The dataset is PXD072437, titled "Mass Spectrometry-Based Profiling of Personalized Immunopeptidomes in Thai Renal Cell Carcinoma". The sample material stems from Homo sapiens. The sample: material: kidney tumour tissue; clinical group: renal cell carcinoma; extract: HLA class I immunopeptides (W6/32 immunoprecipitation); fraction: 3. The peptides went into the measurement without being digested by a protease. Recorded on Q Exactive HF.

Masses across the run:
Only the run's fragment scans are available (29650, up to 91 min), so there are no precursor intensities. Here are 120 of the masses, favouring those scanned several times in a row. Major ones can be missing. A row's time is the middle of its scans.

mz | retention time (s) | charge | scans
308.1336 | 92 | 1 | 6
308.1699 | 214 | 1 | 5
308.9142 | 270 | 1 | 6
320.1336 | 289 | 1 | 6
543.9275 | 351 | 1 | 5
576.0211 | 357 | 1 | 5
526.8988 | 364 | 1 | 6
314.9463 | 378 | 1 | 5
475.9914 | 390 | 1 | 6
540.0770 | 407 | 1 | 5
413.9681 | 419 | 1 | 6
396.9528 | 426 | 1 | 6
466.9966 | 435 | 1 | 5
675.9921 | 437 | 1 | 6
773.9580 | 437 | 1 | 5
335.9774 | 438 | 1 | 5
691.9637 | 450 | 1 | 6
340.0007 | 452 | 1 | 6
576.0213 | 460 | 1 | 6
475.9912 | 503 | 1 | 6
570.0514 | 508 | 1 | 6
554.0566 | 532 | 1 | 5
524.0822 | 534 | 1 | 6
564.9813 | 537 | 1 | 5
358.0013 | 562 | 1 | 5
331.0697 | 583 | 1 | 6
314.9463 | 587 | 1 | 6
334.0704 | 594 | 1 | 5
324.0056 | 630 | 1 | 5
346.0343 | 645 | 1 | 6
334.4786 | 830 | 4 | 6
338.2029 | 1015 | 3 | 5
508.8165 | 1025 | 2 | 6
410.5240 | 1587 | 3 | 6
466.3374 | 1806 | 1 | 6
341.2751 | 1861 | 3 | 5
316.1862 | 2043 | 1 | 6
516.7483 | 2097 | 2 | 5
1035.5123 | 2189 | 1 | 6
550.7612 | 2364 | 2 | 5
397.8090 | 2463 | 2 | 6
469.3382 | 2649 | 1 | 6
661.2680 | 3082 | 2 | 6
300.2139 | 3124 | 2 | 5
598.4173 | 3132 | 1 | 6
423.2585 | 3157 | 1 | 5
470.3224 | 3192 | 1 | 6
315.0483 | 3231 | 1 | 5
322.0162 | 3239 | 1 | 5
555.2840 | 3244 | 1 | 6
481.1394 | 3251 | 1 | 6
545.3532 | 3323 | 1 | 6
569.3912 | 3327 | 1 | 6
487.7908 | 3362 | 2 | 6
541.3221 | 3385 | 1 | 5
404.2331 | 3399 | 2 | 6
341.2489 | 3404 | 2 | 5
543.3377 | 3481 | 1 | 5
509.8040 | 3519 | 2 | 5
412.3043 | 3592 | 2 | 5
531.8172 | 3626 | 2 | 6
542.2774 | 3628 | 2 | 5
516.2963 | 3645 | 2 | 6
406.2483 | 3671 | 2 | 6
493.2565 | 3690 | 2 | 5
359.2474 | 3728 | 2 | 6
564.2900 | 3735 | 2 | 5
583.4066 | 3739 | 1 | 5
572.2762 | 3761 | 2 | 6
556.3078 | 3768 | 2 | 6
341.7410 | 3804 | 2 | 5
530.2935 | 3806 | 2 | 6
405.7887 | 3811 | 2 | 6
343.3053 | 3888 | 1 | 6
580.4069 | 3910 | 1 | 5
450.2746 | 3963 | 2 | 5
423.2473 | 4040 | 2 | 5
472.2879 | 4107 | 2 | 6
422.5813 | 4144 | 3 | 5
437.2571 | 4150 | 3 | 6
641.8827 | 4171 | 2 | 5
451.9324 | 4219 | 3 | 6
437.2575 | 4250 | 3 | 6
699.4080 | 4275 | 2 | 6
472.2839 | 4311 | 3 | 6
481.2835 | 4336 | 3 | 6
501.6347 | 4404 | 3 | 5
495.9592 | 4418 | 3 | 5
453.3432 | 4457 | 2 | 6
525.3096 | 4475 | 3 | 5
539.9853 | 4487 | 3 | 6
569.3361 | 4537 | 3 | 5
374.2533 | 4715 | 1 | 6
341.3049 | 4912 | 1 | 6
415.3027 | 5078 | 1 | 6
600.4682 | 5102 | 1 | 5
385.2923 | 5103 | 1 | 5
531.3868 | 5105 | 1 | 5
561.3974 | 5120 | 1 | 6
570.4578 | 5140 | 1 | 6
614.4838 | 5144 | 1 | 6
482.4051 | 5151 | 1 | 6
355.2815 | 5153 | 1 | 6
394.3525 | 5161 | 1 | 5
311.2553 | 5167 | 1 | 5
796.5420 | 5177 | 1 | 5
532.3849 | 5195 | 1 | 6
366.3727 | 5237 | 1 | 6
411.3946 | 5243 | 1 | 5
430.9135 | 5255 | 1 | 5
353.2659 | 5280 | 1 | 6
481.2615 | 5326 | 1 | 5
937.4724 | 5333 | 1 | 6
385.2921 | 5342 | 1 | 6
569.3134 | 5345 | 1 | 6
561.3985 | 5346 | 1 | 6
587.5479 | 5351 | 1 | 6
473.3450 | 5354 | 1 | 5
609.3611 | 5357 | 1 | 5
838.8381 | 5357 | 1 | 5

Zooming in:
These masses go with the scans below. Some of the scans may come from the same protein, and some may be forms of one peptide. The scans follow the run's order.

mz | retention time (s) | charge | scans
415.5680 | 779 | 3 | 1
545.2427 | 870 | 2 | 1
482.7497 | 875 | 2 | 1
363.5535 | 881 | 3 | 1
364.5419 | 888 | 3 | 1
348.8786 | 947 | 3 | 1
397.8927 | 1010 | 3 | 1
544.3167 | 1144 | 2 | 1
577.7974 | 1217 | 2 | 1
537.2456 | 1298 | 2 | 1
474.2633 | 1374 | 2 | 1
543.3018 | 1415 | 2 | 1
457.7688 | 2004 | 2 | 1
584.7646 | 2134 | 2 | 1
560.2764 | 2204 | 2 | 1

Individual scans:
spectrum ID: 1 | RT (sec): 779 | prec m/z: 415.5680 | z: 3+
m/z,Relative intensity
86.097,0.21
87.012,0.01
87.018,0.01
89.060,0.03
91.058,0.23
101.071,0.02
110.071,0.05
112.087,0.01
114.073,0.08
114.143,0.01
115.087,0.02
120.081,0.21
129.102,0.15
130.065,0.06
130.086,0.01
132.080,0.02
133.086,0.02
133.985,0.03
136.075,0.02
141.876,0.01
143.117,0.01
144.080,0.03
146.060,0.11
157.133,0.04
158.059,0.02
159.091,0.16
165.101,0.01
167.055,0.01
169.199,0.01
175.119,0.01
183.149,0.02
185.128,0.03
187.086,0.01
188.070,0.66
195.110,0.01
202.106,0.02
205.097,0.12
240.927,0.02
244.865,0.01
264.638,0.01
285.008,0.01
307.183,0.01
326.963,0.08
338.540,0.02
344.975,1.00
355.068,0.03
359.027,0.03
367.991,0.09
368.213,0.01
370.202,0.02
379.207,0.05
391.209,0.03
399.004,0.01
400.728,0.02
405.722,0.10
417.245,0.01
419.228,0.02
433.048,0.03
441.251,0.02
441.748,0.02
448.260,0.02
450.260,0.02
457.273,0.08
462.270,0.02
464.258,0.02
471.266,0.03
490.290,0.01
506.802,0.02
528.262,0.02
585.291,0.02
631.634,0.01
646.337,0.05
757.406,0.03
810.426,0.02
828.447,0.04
Hits: {"FSRHTKAIVW": "secure"}
Fragment ions: [(120.081, "imm. F"), (86.097, "imm. L/I"), (159.091, "imm. W"), (205.097, "y1"), (405.722, "b7-H2O++"), (110.071, "imm. H"), (379.207, "b6++"), (828.447, "b7"), (757.406, "b6"), (471.266, "b8++"), (391.209, "b3"), (370.202, "b6-H2O++"), (810.426, "b7-H2O"), (528.262, "b4"), (462.270, "b8-H2O++"), (419.228, "y7-NH3++"), (264.638, "b4++"), (187.086, "y1-H2O"), (417.245, "y3"), (112.087, "imm. R-NH3")]

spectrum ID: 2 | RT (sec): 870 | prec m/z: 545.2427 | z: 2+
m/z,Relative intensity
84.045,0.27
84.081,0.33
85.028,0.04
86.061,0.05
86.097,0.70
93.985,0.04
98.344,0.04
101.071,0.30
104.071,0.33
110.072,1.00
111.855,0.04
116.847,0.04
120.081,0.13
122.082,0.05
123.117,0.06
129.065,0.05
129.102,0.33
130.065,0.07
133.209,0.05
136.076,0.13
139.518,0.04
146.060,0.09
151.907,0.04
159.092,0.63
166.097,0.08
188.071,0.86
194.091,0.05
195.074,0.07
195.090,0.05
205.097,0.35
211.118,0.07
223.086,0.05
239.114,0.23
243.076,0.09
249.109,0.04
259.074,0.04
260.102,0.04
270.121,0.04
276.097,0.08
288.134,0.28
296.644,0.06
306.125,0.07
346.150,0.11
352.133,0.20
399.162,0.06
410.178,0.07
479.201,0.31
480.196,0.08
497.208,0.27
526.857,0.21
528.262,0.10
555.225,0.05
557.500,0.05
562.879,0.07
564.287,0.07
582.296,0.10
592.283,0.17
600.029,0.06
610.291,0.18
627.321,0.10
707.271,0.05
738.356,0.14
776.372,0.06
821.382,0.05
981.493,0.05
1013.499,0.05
Hits: {"HTNGSIQM[+15.9949]W": "secure"}
Fragment ions: [(110.072, "imm. H"), (86.097, "imm. L/I"), (159.092, "imm. W"), (205.097, "y1"), (479.201, "b5-H2O"), (101.071, "imm. Q"), (288.134, "y2-CH4SO"), (84.045, "imm. Q-NH3"), (497.208, "b5"), (239.114, "b2"), (352.133, "y2"), (610.291, "b6"), (592.283, "b6-H2O"), (738.356, "b7"), (582.296, "a6"), (480.196, "y3"), (211.118, "a2"), (410.178, "b4"), (296.644, "b6-H2O++"), (249.109, "b5++")]

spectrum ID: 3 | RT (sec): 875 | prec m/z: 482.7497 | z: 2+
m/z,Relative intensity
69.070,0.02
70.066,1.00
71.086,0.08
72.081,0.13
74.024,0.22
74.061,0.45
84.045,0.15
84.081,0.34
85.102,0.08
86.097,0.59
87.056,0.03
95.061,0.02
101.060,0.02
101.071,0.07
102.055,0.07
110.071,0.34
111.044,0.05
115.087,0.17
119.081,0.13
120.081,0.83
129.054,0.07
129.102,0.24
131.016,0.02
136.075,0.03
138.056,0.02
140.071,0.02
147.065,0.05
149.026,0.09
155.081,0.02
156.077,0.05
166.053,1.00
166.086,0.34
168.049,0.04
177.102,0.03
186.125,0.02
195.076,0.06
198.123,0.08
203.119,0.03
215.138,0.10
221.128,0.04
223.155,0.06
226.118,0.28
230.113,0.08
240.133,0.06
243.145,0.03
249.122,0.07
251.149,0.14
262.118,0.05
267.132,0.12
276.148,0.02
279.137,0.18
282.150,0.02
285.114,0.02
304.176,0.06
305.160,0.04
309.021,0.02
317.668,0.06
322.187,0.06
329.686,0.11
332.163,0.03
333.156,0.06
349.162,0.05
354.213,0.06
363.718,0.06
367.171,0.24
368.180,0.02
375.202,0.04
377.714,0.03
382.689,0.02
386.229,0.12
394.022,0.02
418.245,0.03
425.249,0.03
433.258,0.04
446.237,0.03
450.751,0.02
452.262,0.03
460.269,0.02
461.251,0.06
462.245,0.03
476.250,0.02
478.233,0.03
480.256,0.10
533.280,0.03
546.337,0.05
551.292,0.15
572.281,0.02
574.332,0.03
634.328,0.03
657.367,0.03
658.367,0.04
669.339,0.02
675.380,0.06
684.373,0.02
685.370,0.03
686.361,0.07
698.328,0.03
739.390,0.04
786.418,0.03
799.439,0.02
Hits: {"PQKAGGFLM[+15.9949]": "probable"}
Fragment ions: [(70.066, "imm. P"), (166.053, "y1"), (120.081, "imm. F"), (86.097, "imm. L/I"), (84.081, "imm. K-NH3"), (226.118, "b2"), (279.137, "y2"), (84.045, "imm. Q-NH3"), (215.138, "y2-CH4SO"), (198.123, "a2"), (102.055, "y1-CH4SO"), (101.071, "imm. Q"), (686.361, "b7"), (333.156, "internal AGGF"), (354.213, "b3"), (675.380, "y7-CH4SO"), (262.118, "internal GGF"), (658.367, "a7"), (375.202, "internal GGFL"), (425.249, "b4"), (799.439, "b8"), (450.751, "parent-CH4SO++"), (669.339, "b7-NH3"), (476.250, "y5-CH4SO")]

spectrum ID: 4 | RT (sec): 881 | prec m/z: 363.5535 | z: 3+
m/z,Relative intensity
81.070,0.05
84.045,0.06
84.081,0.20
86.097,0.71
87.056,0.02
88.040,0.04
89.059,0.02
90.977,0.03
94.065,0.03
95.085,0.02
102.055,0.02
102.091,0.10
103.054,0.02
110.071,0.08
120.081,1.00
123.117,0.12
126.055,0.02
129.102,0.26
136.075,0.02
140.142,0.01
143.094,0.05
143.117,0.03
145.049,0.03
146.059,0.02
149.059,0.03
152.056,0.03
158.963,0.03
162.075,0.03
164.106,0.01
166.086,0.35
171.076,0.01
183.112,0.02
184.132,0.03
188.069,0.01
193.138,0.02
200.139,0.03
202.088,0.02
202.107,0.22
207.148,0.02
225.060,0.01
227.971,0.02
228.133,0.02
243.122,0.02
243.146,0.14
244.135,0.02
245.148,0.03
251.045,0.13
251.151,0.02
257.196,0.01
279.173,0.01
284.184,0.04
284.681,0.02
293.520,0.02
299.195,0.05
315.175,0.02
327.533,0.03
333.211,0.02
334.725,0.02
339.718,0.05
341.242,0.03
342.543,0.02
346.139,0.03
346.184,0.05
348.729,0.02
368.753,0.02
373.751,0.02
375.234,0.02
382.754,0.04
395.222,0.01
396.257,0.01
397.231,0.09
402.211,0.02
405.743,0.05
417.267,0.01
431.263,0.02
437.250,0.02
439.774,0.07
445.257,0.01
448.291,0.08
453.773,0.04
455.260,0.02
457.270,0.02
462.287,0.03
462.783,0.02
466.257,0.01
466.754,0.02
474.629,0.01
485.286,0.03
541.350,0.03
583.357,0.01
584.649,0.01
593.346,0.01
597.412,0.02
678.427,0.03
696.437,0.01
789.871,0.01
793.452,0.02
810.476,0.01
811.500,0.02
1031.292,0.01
Hits: {"[-17.0265]-QSKKKLNLF": "secure"}
Fragment ions: [(120.081, "imm. F"), (86.097, "imm. L/I"), (166.086, "y1"), (84.081, "imm. K-NH3"), (397.231, "b7-NH3++"), (84.045, "a1"), (405.743, "b7++"), (339.718, "b6-H2O++"), (453.773, "b8-NH3++"), (678.427, "b6-H2O"), (462.287, "b8++"), (793.452, "b7-NH3"), (455.260, "b4"), (348.729, "b6++"), (437.250, "b4-H2O"), (228.133, "b4++"), (87.056, "imm. N"), (696.437, "b6"), (810.476, "b7"), (171.076, "a2"), (583.357, "b5"), (257.196, "internal KK"), (279.173, "y2")]

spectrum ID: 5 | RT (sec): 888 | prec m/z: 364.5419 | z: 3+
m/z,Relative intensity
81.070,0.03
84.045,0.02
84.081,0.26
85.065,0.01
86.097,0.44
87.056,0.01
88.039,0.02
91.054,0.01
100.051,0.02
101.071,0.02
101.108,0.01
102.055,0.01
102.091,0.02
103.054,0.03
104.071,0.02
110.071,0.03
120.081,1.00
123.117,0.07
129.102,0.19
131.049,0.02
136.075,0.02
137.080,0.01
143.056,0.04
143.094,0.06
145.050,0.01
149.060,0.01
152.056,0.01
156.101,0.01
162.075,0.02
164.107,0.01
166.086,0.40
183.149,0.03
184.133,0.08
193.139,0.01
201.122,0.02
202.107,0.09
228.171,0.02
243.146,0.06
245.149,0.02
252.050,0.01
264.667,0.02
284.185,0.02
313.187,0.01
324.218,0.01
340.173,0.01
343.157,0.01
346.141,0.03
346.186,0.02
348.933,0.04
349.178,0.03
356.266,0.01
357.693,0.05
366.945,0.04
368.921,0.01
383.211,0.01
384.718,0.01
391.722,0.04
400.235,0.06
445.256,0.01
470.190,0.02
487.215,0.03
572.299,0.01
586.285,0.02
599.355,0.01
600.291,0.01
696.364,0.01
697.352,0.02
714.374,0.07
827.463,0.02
Hits: {"KVKENDIVF": "secure"}
Fragment ions: [(120.081, "imm. F"), (86.097, "imm. L/I"), (166.086, "y1"), (84.081, "imm. K-NH3"), (714.374, "b6"), (357.693, "b6++"), (349.178, "b6-NH3++"), (487.215, "internal KEND"), (827.463, "b7"), (84.045, "imm. E-H2O"), (228.171, "b2"), (697.352, "b6-NH3"), (88.039, "imm. D"), (102.055, "imm. E"), (599.355, "b5"), (87.056, "imm. N"), (101.108, "a1"), (356.266, "b3"), (696.364, "b6-H2O")]

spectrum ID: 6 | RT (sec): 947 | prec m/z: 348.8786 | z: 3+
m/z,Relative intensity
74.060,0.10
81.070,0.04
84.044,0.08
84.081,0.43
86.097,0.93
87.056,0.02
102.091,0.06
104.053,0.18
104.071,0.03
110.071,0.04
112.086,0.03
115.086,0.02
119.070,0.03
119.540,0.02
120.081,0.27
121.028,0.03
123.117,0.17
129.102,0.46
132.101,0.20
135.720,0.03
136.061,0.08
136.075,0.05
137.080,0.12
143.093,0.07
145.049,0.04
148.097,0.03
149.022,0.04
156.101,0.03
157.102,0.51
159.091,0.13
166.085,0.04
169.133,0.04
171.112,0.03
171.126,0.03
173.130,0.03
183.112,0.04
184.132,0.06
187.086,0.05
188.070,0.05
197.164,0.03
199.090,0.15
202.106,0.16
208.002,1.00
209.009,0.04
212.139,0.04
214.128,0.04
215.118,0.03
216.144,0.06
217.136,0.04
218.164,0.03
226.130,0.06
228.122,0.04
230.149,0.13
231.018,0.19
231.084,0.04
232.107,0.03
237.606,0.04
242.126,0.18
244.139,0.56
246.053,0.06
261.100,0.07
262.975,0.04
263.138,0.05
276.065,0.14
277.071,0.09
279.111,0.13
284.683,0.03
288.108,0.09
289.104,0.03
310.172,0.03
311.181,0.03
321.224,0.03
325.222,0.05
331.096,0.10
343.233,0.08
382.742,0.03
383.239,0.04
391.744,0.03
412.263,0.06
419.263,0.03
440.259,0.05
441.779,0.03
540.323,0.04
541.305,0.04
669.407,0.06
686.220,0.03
Hits: {"RSPVTKIML": "secure"}
Fragment ions: [(86.097, "imm. L/I"), (244.139, "b2"), (84.081, "imm. K-NH3"), (132.101, "y1"), (104.053, "imm. M"), (74.060, "imm. T"), (343.233, "internal TKI"), (226.130, "b2-H2O"), (669.407, "b6"), (216.144, "a2"), (412.263, "a4"), (263.138, "y2"), (440.259, "b4"), (325.222, "internal TKI-H2O"), (541.305, "b5"), (383.239, "b7-NH3++"), (391.744, "b7++"), (112.086, "imm. R-NH3"), (382.742, "b7-H2O++")]

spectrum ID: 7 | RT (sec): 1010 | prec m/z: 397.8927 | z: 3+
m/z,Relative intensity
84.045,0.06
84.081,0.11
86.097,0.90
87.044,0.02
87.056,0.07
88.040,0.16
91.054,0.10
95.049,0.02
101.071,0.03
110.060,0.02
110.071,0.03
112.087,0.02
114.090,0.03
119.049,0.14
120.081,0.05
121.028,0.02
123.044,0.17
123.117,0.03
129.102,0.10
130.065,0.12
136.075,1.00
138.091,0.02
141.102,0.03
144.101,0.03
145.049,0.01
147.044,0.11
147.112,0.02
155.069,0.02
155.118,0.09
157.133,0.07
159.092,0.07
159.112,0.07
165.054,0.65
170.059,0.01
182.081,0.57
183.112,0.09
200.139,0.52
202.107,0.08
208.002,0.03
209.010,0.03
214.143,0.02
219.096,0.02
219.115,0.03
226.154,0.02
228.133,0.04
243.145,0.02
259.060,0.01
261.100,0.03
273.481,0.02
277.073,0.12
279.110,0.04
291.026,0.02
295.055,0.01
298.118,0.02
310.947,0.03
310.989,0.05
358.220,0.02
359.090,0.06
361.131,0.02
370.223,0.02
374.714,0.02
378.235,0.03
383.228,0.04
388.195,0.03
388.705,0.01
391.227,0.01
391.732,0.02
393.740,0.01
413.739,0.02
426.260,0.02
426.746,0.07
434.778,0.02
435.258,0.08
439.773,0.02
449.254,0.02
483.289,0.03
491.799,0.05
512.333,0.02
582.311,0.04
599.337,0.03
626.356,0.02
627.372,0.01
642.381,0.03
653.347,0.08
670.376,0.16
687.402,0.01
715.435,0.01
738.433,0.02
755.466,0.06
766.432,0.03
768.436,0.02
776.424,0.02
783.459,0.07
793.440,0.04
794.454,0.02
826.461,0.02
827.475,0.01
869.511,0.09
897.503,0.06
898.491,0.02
Hits: {"NIKRWQAIY": "probable"}
Fragment ions: [(136.075, "imm. Y"), (86.097, "imm. L/I"), (182.081, "y1"), (200.139, "a2"), (84.081, "imm. K-NH3"), (869.511, "a7"), (87.056, "a1"), (159.092, "imm. W"), (84.045, "imm. Q-NH3"), (897.503, "b7"), (228.133, "b2"), (599.337, "internal KRWQ"), (101.071, "imm. Q"), (449.254, "b7++"), (413.739, "b6++"), (512.333, "b4"), (826.461, "b6"), (112.087, "imm. R-NH3")]

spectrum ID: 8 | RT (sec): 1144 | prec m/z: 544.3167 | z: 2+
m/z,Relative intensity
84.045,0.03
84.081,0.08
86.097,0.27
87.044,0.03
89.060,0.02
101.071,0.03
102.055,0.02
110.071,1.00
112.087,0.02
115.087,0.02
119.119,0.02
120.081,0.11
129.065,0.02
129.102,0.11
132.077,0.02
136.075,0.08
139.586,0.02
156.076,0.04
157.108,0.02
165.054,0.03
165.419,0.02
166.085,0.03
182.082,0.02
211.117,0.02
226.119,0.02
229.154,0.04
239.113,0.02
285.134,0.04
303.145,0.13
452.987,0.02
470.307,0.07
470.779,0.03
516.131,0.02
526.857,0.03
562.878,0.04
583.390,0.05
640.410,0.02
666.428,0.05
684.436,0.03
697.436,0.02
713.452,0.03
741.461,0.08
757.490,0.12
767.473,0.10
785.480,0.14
Hits: {"RTIVLTTHF": "secure"}
Fragment ions: [(110.071, "imm. H"), (86.097, "imm. L/I"), (785.480, "b7"), (303.145, "y2"), (757.490, "a7"), (120.081, "imm. F"), (767.473, "b7-H2O"), (470.307, "b4"), (583.390, "b5"), (666.428, "b6-H2O"), (285.134, "y2-H2O"), (684.436, "b6"), (166.085, "y1"), (112.087, "imm. R-NH3"), (239.113, "internal TH"), (211.117, "internal TH-CO")]

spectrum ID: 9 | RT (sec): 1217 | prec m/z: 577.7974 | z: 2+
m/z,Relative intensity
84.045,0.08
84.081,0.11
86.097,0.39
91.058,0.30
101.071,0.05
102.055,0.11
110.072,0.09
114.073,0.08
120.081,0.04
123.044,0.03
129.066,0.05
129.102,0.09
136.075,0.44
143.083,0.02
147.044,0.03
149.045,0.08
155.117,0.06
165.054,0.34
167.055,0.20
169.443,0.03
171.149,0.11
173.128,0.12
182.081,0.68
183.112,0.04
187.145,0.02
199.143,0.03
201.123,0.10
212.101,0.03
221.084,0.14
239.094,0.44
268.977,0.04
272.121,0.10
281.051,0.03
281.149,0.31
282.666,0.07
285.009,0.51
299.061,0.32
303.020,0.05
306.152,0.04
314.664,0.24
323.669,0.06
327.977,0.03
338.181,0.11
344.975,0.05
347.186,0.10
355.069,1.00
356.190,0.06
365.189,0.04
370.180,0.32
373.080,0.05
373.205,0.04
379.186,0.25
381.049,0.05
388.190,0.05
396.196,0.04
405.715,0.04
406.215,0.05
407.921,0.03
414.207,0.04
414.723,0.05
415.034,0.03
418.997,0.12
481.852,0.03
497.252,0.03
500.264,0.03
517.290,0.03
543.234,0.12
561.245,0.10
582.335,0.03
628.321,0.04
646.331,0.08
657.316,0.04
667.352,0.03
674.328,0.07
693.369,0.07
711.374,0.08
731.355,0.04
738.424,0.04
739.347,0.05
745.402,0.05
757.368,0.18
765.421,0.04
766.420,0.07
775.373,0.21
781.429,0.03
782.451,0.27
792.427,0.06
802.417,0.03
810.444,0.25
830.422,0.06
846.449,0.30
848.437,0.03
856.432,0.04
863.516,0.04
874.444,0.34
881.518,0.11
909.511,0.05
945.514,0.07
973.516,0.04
Hits: {"EQRM[+15.9949]ITVVY": "secure"}
Fragment ions: [(182.081, "y1"), (136.075, "imm. Y"), (86.097, "imm. L/I"), (874.444, "b7"), (281.149, "y2"), (846.449, "a7"), (379.186, "b6-H2O++"), (810.444, "b7-CH4SO"), (775.373, "b6"), (757.368, "b6-H2O"), (543.234, "b4-H2O"), (102.055, "a1"), (561.245, "b4"), (272.121, "b4-H2O++"), (711.374, "b6-CH4SO"), (646.331, "a5"), (84.045, "imm. E-H2O"), (674.328, "b5"), (945.514, "a8"), (388.190, "b6++"), (909.511, "b8-CH4SO"), (101.071, "imm. Q"), (414.207, "b3"), (396.196, "b3-H2O"), (856.432, "b7-H2O"), (973.516, "b8")]

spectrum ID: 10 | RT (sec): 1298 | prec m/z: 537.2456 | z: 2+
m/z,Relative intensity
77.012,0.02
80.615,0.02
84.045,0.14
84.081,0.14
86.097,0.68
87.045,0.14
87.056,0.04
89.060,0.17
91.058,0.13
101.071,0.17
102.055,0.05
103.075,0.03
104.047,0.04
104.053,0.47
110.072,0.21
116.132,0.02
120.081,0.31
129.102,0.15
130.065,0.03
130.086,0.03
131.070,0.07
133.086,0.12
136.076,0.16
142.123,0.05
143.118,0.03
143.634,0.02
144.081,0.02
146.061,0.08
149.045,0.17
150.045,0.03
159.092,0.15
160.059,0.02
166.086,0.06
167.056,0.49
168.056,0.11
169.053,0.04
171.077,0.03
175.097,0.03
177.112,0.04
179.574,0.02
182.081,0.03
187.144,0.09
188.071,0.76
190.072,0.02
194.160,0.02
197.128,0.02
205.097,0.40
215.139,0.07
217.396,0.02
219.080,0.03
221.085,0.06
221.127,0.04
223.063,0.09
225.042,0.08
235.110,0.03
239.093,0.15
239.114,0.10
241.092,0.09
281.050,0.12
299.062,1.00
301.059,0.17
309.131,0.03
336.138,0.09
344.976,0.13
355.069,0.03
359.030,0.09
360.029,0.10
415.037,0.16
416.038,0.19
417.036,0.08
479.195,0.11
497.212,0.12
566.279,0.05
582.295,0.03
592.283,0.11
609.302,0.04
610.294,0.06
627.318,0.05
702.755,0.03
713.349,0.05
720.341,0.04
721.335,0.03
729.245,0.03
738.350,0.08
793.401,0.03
Relative to scan 2, this peptide measures about 15.99 Da lighter. Recurring here: scan 2's b2, b5, b6, b7 and y1. Moved by the same mass: that scan's y2 to 336.138.
Hits: {"HTNGSIQMW": "secure"}
Fragment ions: [(86.097, "imm. L/I"), (104.053, "imm. M"), (205.097, "y1"), (110.072, "imm. H"), (101.071, "imm. Q"), (159.092, "imm. W"), (84.045, "imm. Q-NH3"), (497.212, "b5"), (479.195, "b5-H2O"), (592.283, "b6-H2O"), (239.114, "b2"), (336.138, "y2"), (738.350, "b7"), (610.294, "b6"), (720.341, "b7-H2O"), (87.056, "imm. N"), (721.335, "y6")]

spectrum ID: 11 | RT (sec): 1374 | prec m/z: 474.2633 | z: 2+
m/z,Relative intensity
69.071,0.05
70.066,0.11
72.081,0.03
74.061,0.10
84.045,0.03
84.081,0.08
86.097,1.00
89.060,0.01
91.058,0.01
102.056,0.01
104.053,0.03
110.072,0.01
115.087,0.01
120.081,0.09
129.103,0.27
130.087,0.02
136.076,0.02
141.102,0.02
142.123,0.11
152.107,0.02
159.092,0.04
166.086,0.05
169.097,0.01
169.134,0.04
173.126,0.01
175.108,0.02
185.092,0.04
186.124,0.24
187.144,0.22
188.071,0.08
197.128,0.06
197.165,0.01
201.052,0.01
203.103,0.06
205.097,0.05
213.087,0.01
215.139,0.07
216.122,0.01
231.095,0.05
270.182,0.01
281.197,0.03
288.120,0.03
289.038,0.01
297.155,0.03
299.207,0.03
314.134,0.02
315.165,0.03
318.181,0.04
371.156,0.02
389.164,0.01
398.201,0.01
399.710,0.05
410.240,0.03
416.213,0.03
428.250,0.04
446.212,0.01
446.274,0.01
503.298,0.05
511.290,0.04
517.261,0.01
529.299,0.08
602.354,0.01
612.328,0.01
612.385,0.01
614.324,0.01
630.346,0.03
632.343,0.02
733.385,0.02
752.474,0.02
Hits: {"ITTEGKLW": "secure"}
Fragment ions: [(86.097, "imm. L/I"), (186.124, "internal GK"), (187.144, "a2"), (74.061, "imm. T"), (84.081, "imm. K-NH3"), (215.139, "b2"), (203.103, "internal TT"), (197.128, "b2-H2O"), (231.095, "internal TE"), (503.298, "y4"), (205.097, "y1"), (159.092, "imm. W"), (185.092, "internal TT-H2O"), (428.250, "internal EGKL"), (318.181, "y2"), (416.213, "internal TEGK"), (630.346, "b6"), (84.045, "imm. E-H2O"), (288.120, "internal TEG"), (315.165, "internal EGK"), (297.155, "internal EGK-H2O"), (299.207, "internal GKL"), (632.343, "y5"), (733.385, "y6"), (175.108, "internal TT-CO"), (446.274, "y3"), (612.328, "b6-H2O"), (389.164, "internal TTEG"), (102.056, "imm. E"), (602.354, "a6"), (213.087, "internal TE-H2O"), (614.324, "y5-H2O")]

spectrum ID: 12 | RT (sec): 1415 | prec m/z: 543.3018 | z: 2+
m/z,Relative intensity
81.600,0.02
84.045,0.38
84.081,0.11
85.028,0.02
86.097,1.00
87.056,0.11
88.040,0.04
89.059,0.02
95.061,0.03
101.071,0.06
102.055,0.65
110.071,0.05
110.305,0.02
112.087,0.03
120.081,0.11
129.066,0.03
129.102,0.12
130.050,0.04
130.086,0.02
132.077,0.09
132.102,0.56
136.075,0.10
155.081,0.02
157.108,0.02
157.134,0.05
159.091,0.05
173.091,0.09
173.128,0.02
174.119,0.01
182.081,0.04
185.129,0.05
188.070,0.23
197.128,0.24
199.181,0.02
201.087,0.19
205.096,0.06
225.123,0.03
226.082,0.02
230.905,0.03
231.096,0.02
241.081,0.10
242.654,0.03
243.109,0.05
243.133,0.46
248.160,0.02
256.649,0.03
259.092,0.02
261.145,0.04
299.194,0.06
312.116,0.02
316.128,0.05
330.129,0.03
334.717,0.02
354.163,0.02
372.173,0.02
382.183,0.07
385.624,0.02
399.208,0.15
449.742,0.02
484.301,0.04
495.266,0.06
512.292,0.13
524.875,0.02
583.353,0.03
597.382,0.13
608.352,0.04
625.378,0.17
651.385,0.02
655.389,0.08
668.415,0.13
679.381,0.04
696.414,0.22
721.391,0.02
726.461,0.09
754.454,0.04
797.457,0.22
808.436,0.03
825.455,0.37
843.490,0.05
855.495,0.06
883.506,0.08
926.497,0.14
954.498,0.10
Hits: {"NQRLLAEEL": "secure"}
Fragment ions: [(86.097, "imm. L/I"), (102.055, "imm. E"), (132.102, "y1"), (243.133, "y2-H2O"), (84.045, "imm. E-H2O"), (825.455, "b7"), (797.457, "a7"), (696.414, "b6"), (201.087, "internal AE"), (625.378, "b5"), (399.208, "b3"), (926.497, "a8"), (512.292, "b4"), (668.415, "a6"), (597.382, "a5"), (87.056, "a1"), (241.081, "internal EE-H2O"), (954.498, "b8"), (173.091, "internal AE-CO"), (382.183, "b3-NH3"), (101.071, "imm. Q"), (495.266, "b4-NH3"), (843.490, "y7"), (157.134, "internal LA-CO"), (185.129, "internal LA"), (243.109, "b2"), (261.145, "y2"), (608.352, "b5-NH3"), (679.381, "b6-NH3"), (484.301, "a4"), (808.436, "b7-NH3"), (112.087, "imm. R-NH3"), (330.129, "internal AEE"), (256.649, "b4++"), (372.173, "y3-H2O"), (259.092, "internal EE"), (231.096, "internal EE-CO"), (226.082, "b2-NH3"), (312.116, "internal AEE-H2O")]

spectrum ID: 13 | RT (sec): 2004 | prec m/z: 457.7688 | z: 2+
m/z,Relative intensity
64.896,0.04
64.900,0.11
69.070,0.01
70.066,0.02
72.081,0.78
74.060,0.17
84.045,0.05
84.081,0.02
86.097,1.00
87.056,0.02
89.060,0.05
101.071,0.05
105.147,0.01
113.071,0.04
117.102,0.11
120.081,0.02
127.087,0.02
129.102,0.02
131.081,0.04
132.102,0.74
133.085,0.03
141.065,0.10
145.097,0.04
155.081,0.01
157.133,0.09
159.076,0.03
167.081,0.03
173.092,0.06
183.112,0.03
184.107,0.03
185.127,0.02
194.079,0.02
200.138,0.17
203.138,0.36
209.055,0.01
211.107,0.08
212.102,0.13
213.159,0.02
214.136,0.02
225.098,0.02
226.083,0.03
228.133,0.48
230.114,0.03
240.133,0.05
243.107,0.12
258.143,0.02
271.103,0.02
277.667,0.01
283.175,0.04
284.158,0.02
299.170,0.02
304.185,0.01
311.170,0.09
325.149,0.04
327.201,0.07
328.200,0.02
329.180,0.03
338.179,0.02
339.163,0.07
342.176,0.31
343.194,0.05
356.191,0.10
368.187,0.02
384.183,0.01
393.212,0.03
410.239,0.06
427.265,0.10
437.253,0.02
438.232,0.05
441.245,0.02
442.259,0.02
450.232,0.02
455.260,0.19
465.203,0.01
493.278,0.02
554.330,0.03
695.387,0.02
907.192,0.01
Hits: {"VQNIVGTAL": "secure"}
Fragment ions: [(86.097, "imm. L/I"), (72.081, "imm. V"), (132.102, "y1"), (228.133, "b2"), (203.138, "y2"), (342.176, "b3"), (455.260, "b4"), (200.138, "a2"), (74.060, "imm. T"), (212.102, "internal GTA-H2O"), (243.107, "internal QN"), (427.265, "a4"), (141.065, "internal GT-H2O"), (356.191, "internal QNI"), (211.107, "b2-NH3"), (327.201, "internal NIV"), (173.092, "internal TA"), (240.133, "internal VGT-H2O"), (101.071, "imm. Q"), (84.045, "imm. Q-NH3"), (438.232, "b4-NH3"), (343.194, "y4-H2O"), (145.097, "internal TA-CO"), (131.081, "internal GT-CO"), (325.149, "b3-NH3"), (159.076, "internal GT"), (329.180, "internal VGTA"), (230.114, "internal GTA"), (554.330, "b5"), (258.143, "internal VGT"), (437.253, "b4-H2O"), (87.056, "imm. N"), (185.127, "y2-H2O"), (213.159, "internal IV"), (304.185, "y3"), (155.081, "internal TA-H2O")]

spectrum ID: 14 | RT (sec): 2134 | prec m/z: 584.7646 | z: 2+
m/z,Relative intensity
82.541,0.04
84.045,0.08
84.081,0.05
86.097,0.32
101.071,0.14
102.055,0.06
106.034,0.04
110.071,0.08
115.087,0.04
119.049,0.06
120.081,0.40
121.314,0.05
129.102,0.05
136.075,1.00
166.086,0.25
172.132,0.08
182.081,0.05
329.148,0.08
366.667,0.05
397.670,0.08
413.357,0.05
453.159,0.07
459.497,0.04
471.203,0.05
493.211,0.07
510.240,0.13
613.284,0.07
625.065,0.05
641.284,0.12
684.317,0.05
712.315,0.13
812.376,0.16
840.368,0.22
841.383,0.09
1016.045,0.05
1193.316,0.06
Hits: {"[-17.0265]-QQRNMAQYF": "secure"}
Fragment ions: [(136.075, "imm. Y"), (120.081, "imm. F"), (166.086, "y1"), (840.368, "b7"), (812.376, "a7"), (101.071, "imm. Q"), (510.240, "b4"), (712.315, "b6"), (641.284, "b5"), (329.148, "y2"), (84.045, "a1"), (493.211, "b4-NH3"), (613.284, "a5"), (684.317, "a6")]

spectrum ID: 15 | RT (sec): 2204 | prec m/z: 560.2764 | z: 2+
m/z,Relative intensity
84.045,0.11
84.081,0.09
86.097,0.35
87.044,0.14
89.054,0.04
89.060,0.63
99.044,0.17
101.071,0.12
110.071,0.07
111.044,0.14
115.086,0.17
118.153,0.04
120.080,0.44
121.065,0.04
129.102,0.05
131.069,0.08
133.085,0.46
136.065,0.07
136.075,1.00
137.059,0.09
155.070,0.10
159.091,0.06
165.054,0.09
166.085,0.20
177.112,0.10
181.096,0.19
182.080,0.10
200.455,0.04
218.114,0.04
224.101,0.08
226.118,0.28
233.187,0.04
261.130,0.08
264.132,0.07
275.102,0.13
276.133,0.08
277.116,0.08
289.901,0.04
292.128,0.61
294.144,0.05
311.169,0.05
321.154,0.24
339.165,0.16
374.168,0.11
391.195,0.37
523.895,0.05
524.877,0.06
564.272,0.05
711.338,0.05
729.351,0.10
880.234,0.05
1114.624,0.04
Hits: {"YQVPGPSPQF": "secure"}
Fragment ions: [(136.075, "imm. Y"), (292.128, "b2"), (120.080, "imm. F"), (391.195, "b3"), (166.085, "y1"), (339.165, "internal PGPS"), (275.102, "b2-NH3"), (101.071, "imm. Q"), (84.045, "imm. Q-NH3"), (374.168, "b3-NH3"), (729.351, "b7"), (276.133, "y2-H2O"), (277.116, "y2-NH3"), (264.132, "a2"), (564.272, "internal PGPSPQ"), (711.338, "b7-H2O"), (294.144, "y2")]

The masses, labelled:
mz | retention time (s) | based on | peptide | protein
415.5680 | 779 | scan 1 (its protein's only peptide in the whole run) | FSRHTKAIVW | ACLY (rests on one peptide)
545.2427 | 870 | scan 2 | HTNGSIQM[+15.9949]W | KCTD3
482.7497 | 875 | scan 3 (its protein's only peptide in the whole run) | PQKAGGFLM[+15.9949] | PGK1 (rests on one peptide)
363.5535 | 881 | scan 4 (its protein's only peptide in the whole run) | [-17.0265]-QSKKKLNLF | FBH1 (rests on one peptide)
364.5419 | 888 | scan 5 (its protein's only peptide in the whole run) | KVKENDIVF | TRMT11 (rests on one peptide)
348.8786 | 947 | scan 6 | RSPVTKIML | KCTD3 (or a close relative)
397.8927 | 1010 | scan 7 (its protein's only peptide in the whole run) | NIKRWQAIY | CAPNS1 (rests on one peptide)
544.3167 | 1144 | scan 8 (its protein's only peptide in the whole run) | RTIVLTTHF | ABCA3 (rests on one peptide)
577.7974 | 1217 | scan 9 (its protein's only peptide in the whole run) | EQRM[+15.9949]ITVVY | PLCB1 (rests on one peptide)
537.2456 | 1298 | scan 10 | HTNGSIQMW | KCTD3
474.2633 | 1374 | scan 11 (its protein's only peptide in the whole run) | ITTEGKLW | RCC2 (rests on one peptide)
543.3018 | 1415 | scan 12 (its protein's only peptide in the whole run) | NQRLLAEEL | MEFV (rests on one peptide)
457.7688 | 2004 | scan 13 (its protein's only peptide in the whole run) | VQNIVGTAL | SURF4 (rests on one peptide)
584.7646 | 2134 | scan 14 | [-17.0265]-QQRNMAQYF | PLCG1
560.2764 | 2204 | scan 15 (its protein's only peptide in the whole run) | YQVPGPSPQF | BCAR1 (rests on one peptide)

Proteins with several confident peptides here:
- Scans 2, 6 and 10: 2 peptides of BTB/POZ domain-containing protein KCTD3 (KCTD3, Q9Y597). These scans cover residues 421-429 and 559-567 of its 815 residues. 1 of the peptides could also come from a close relative.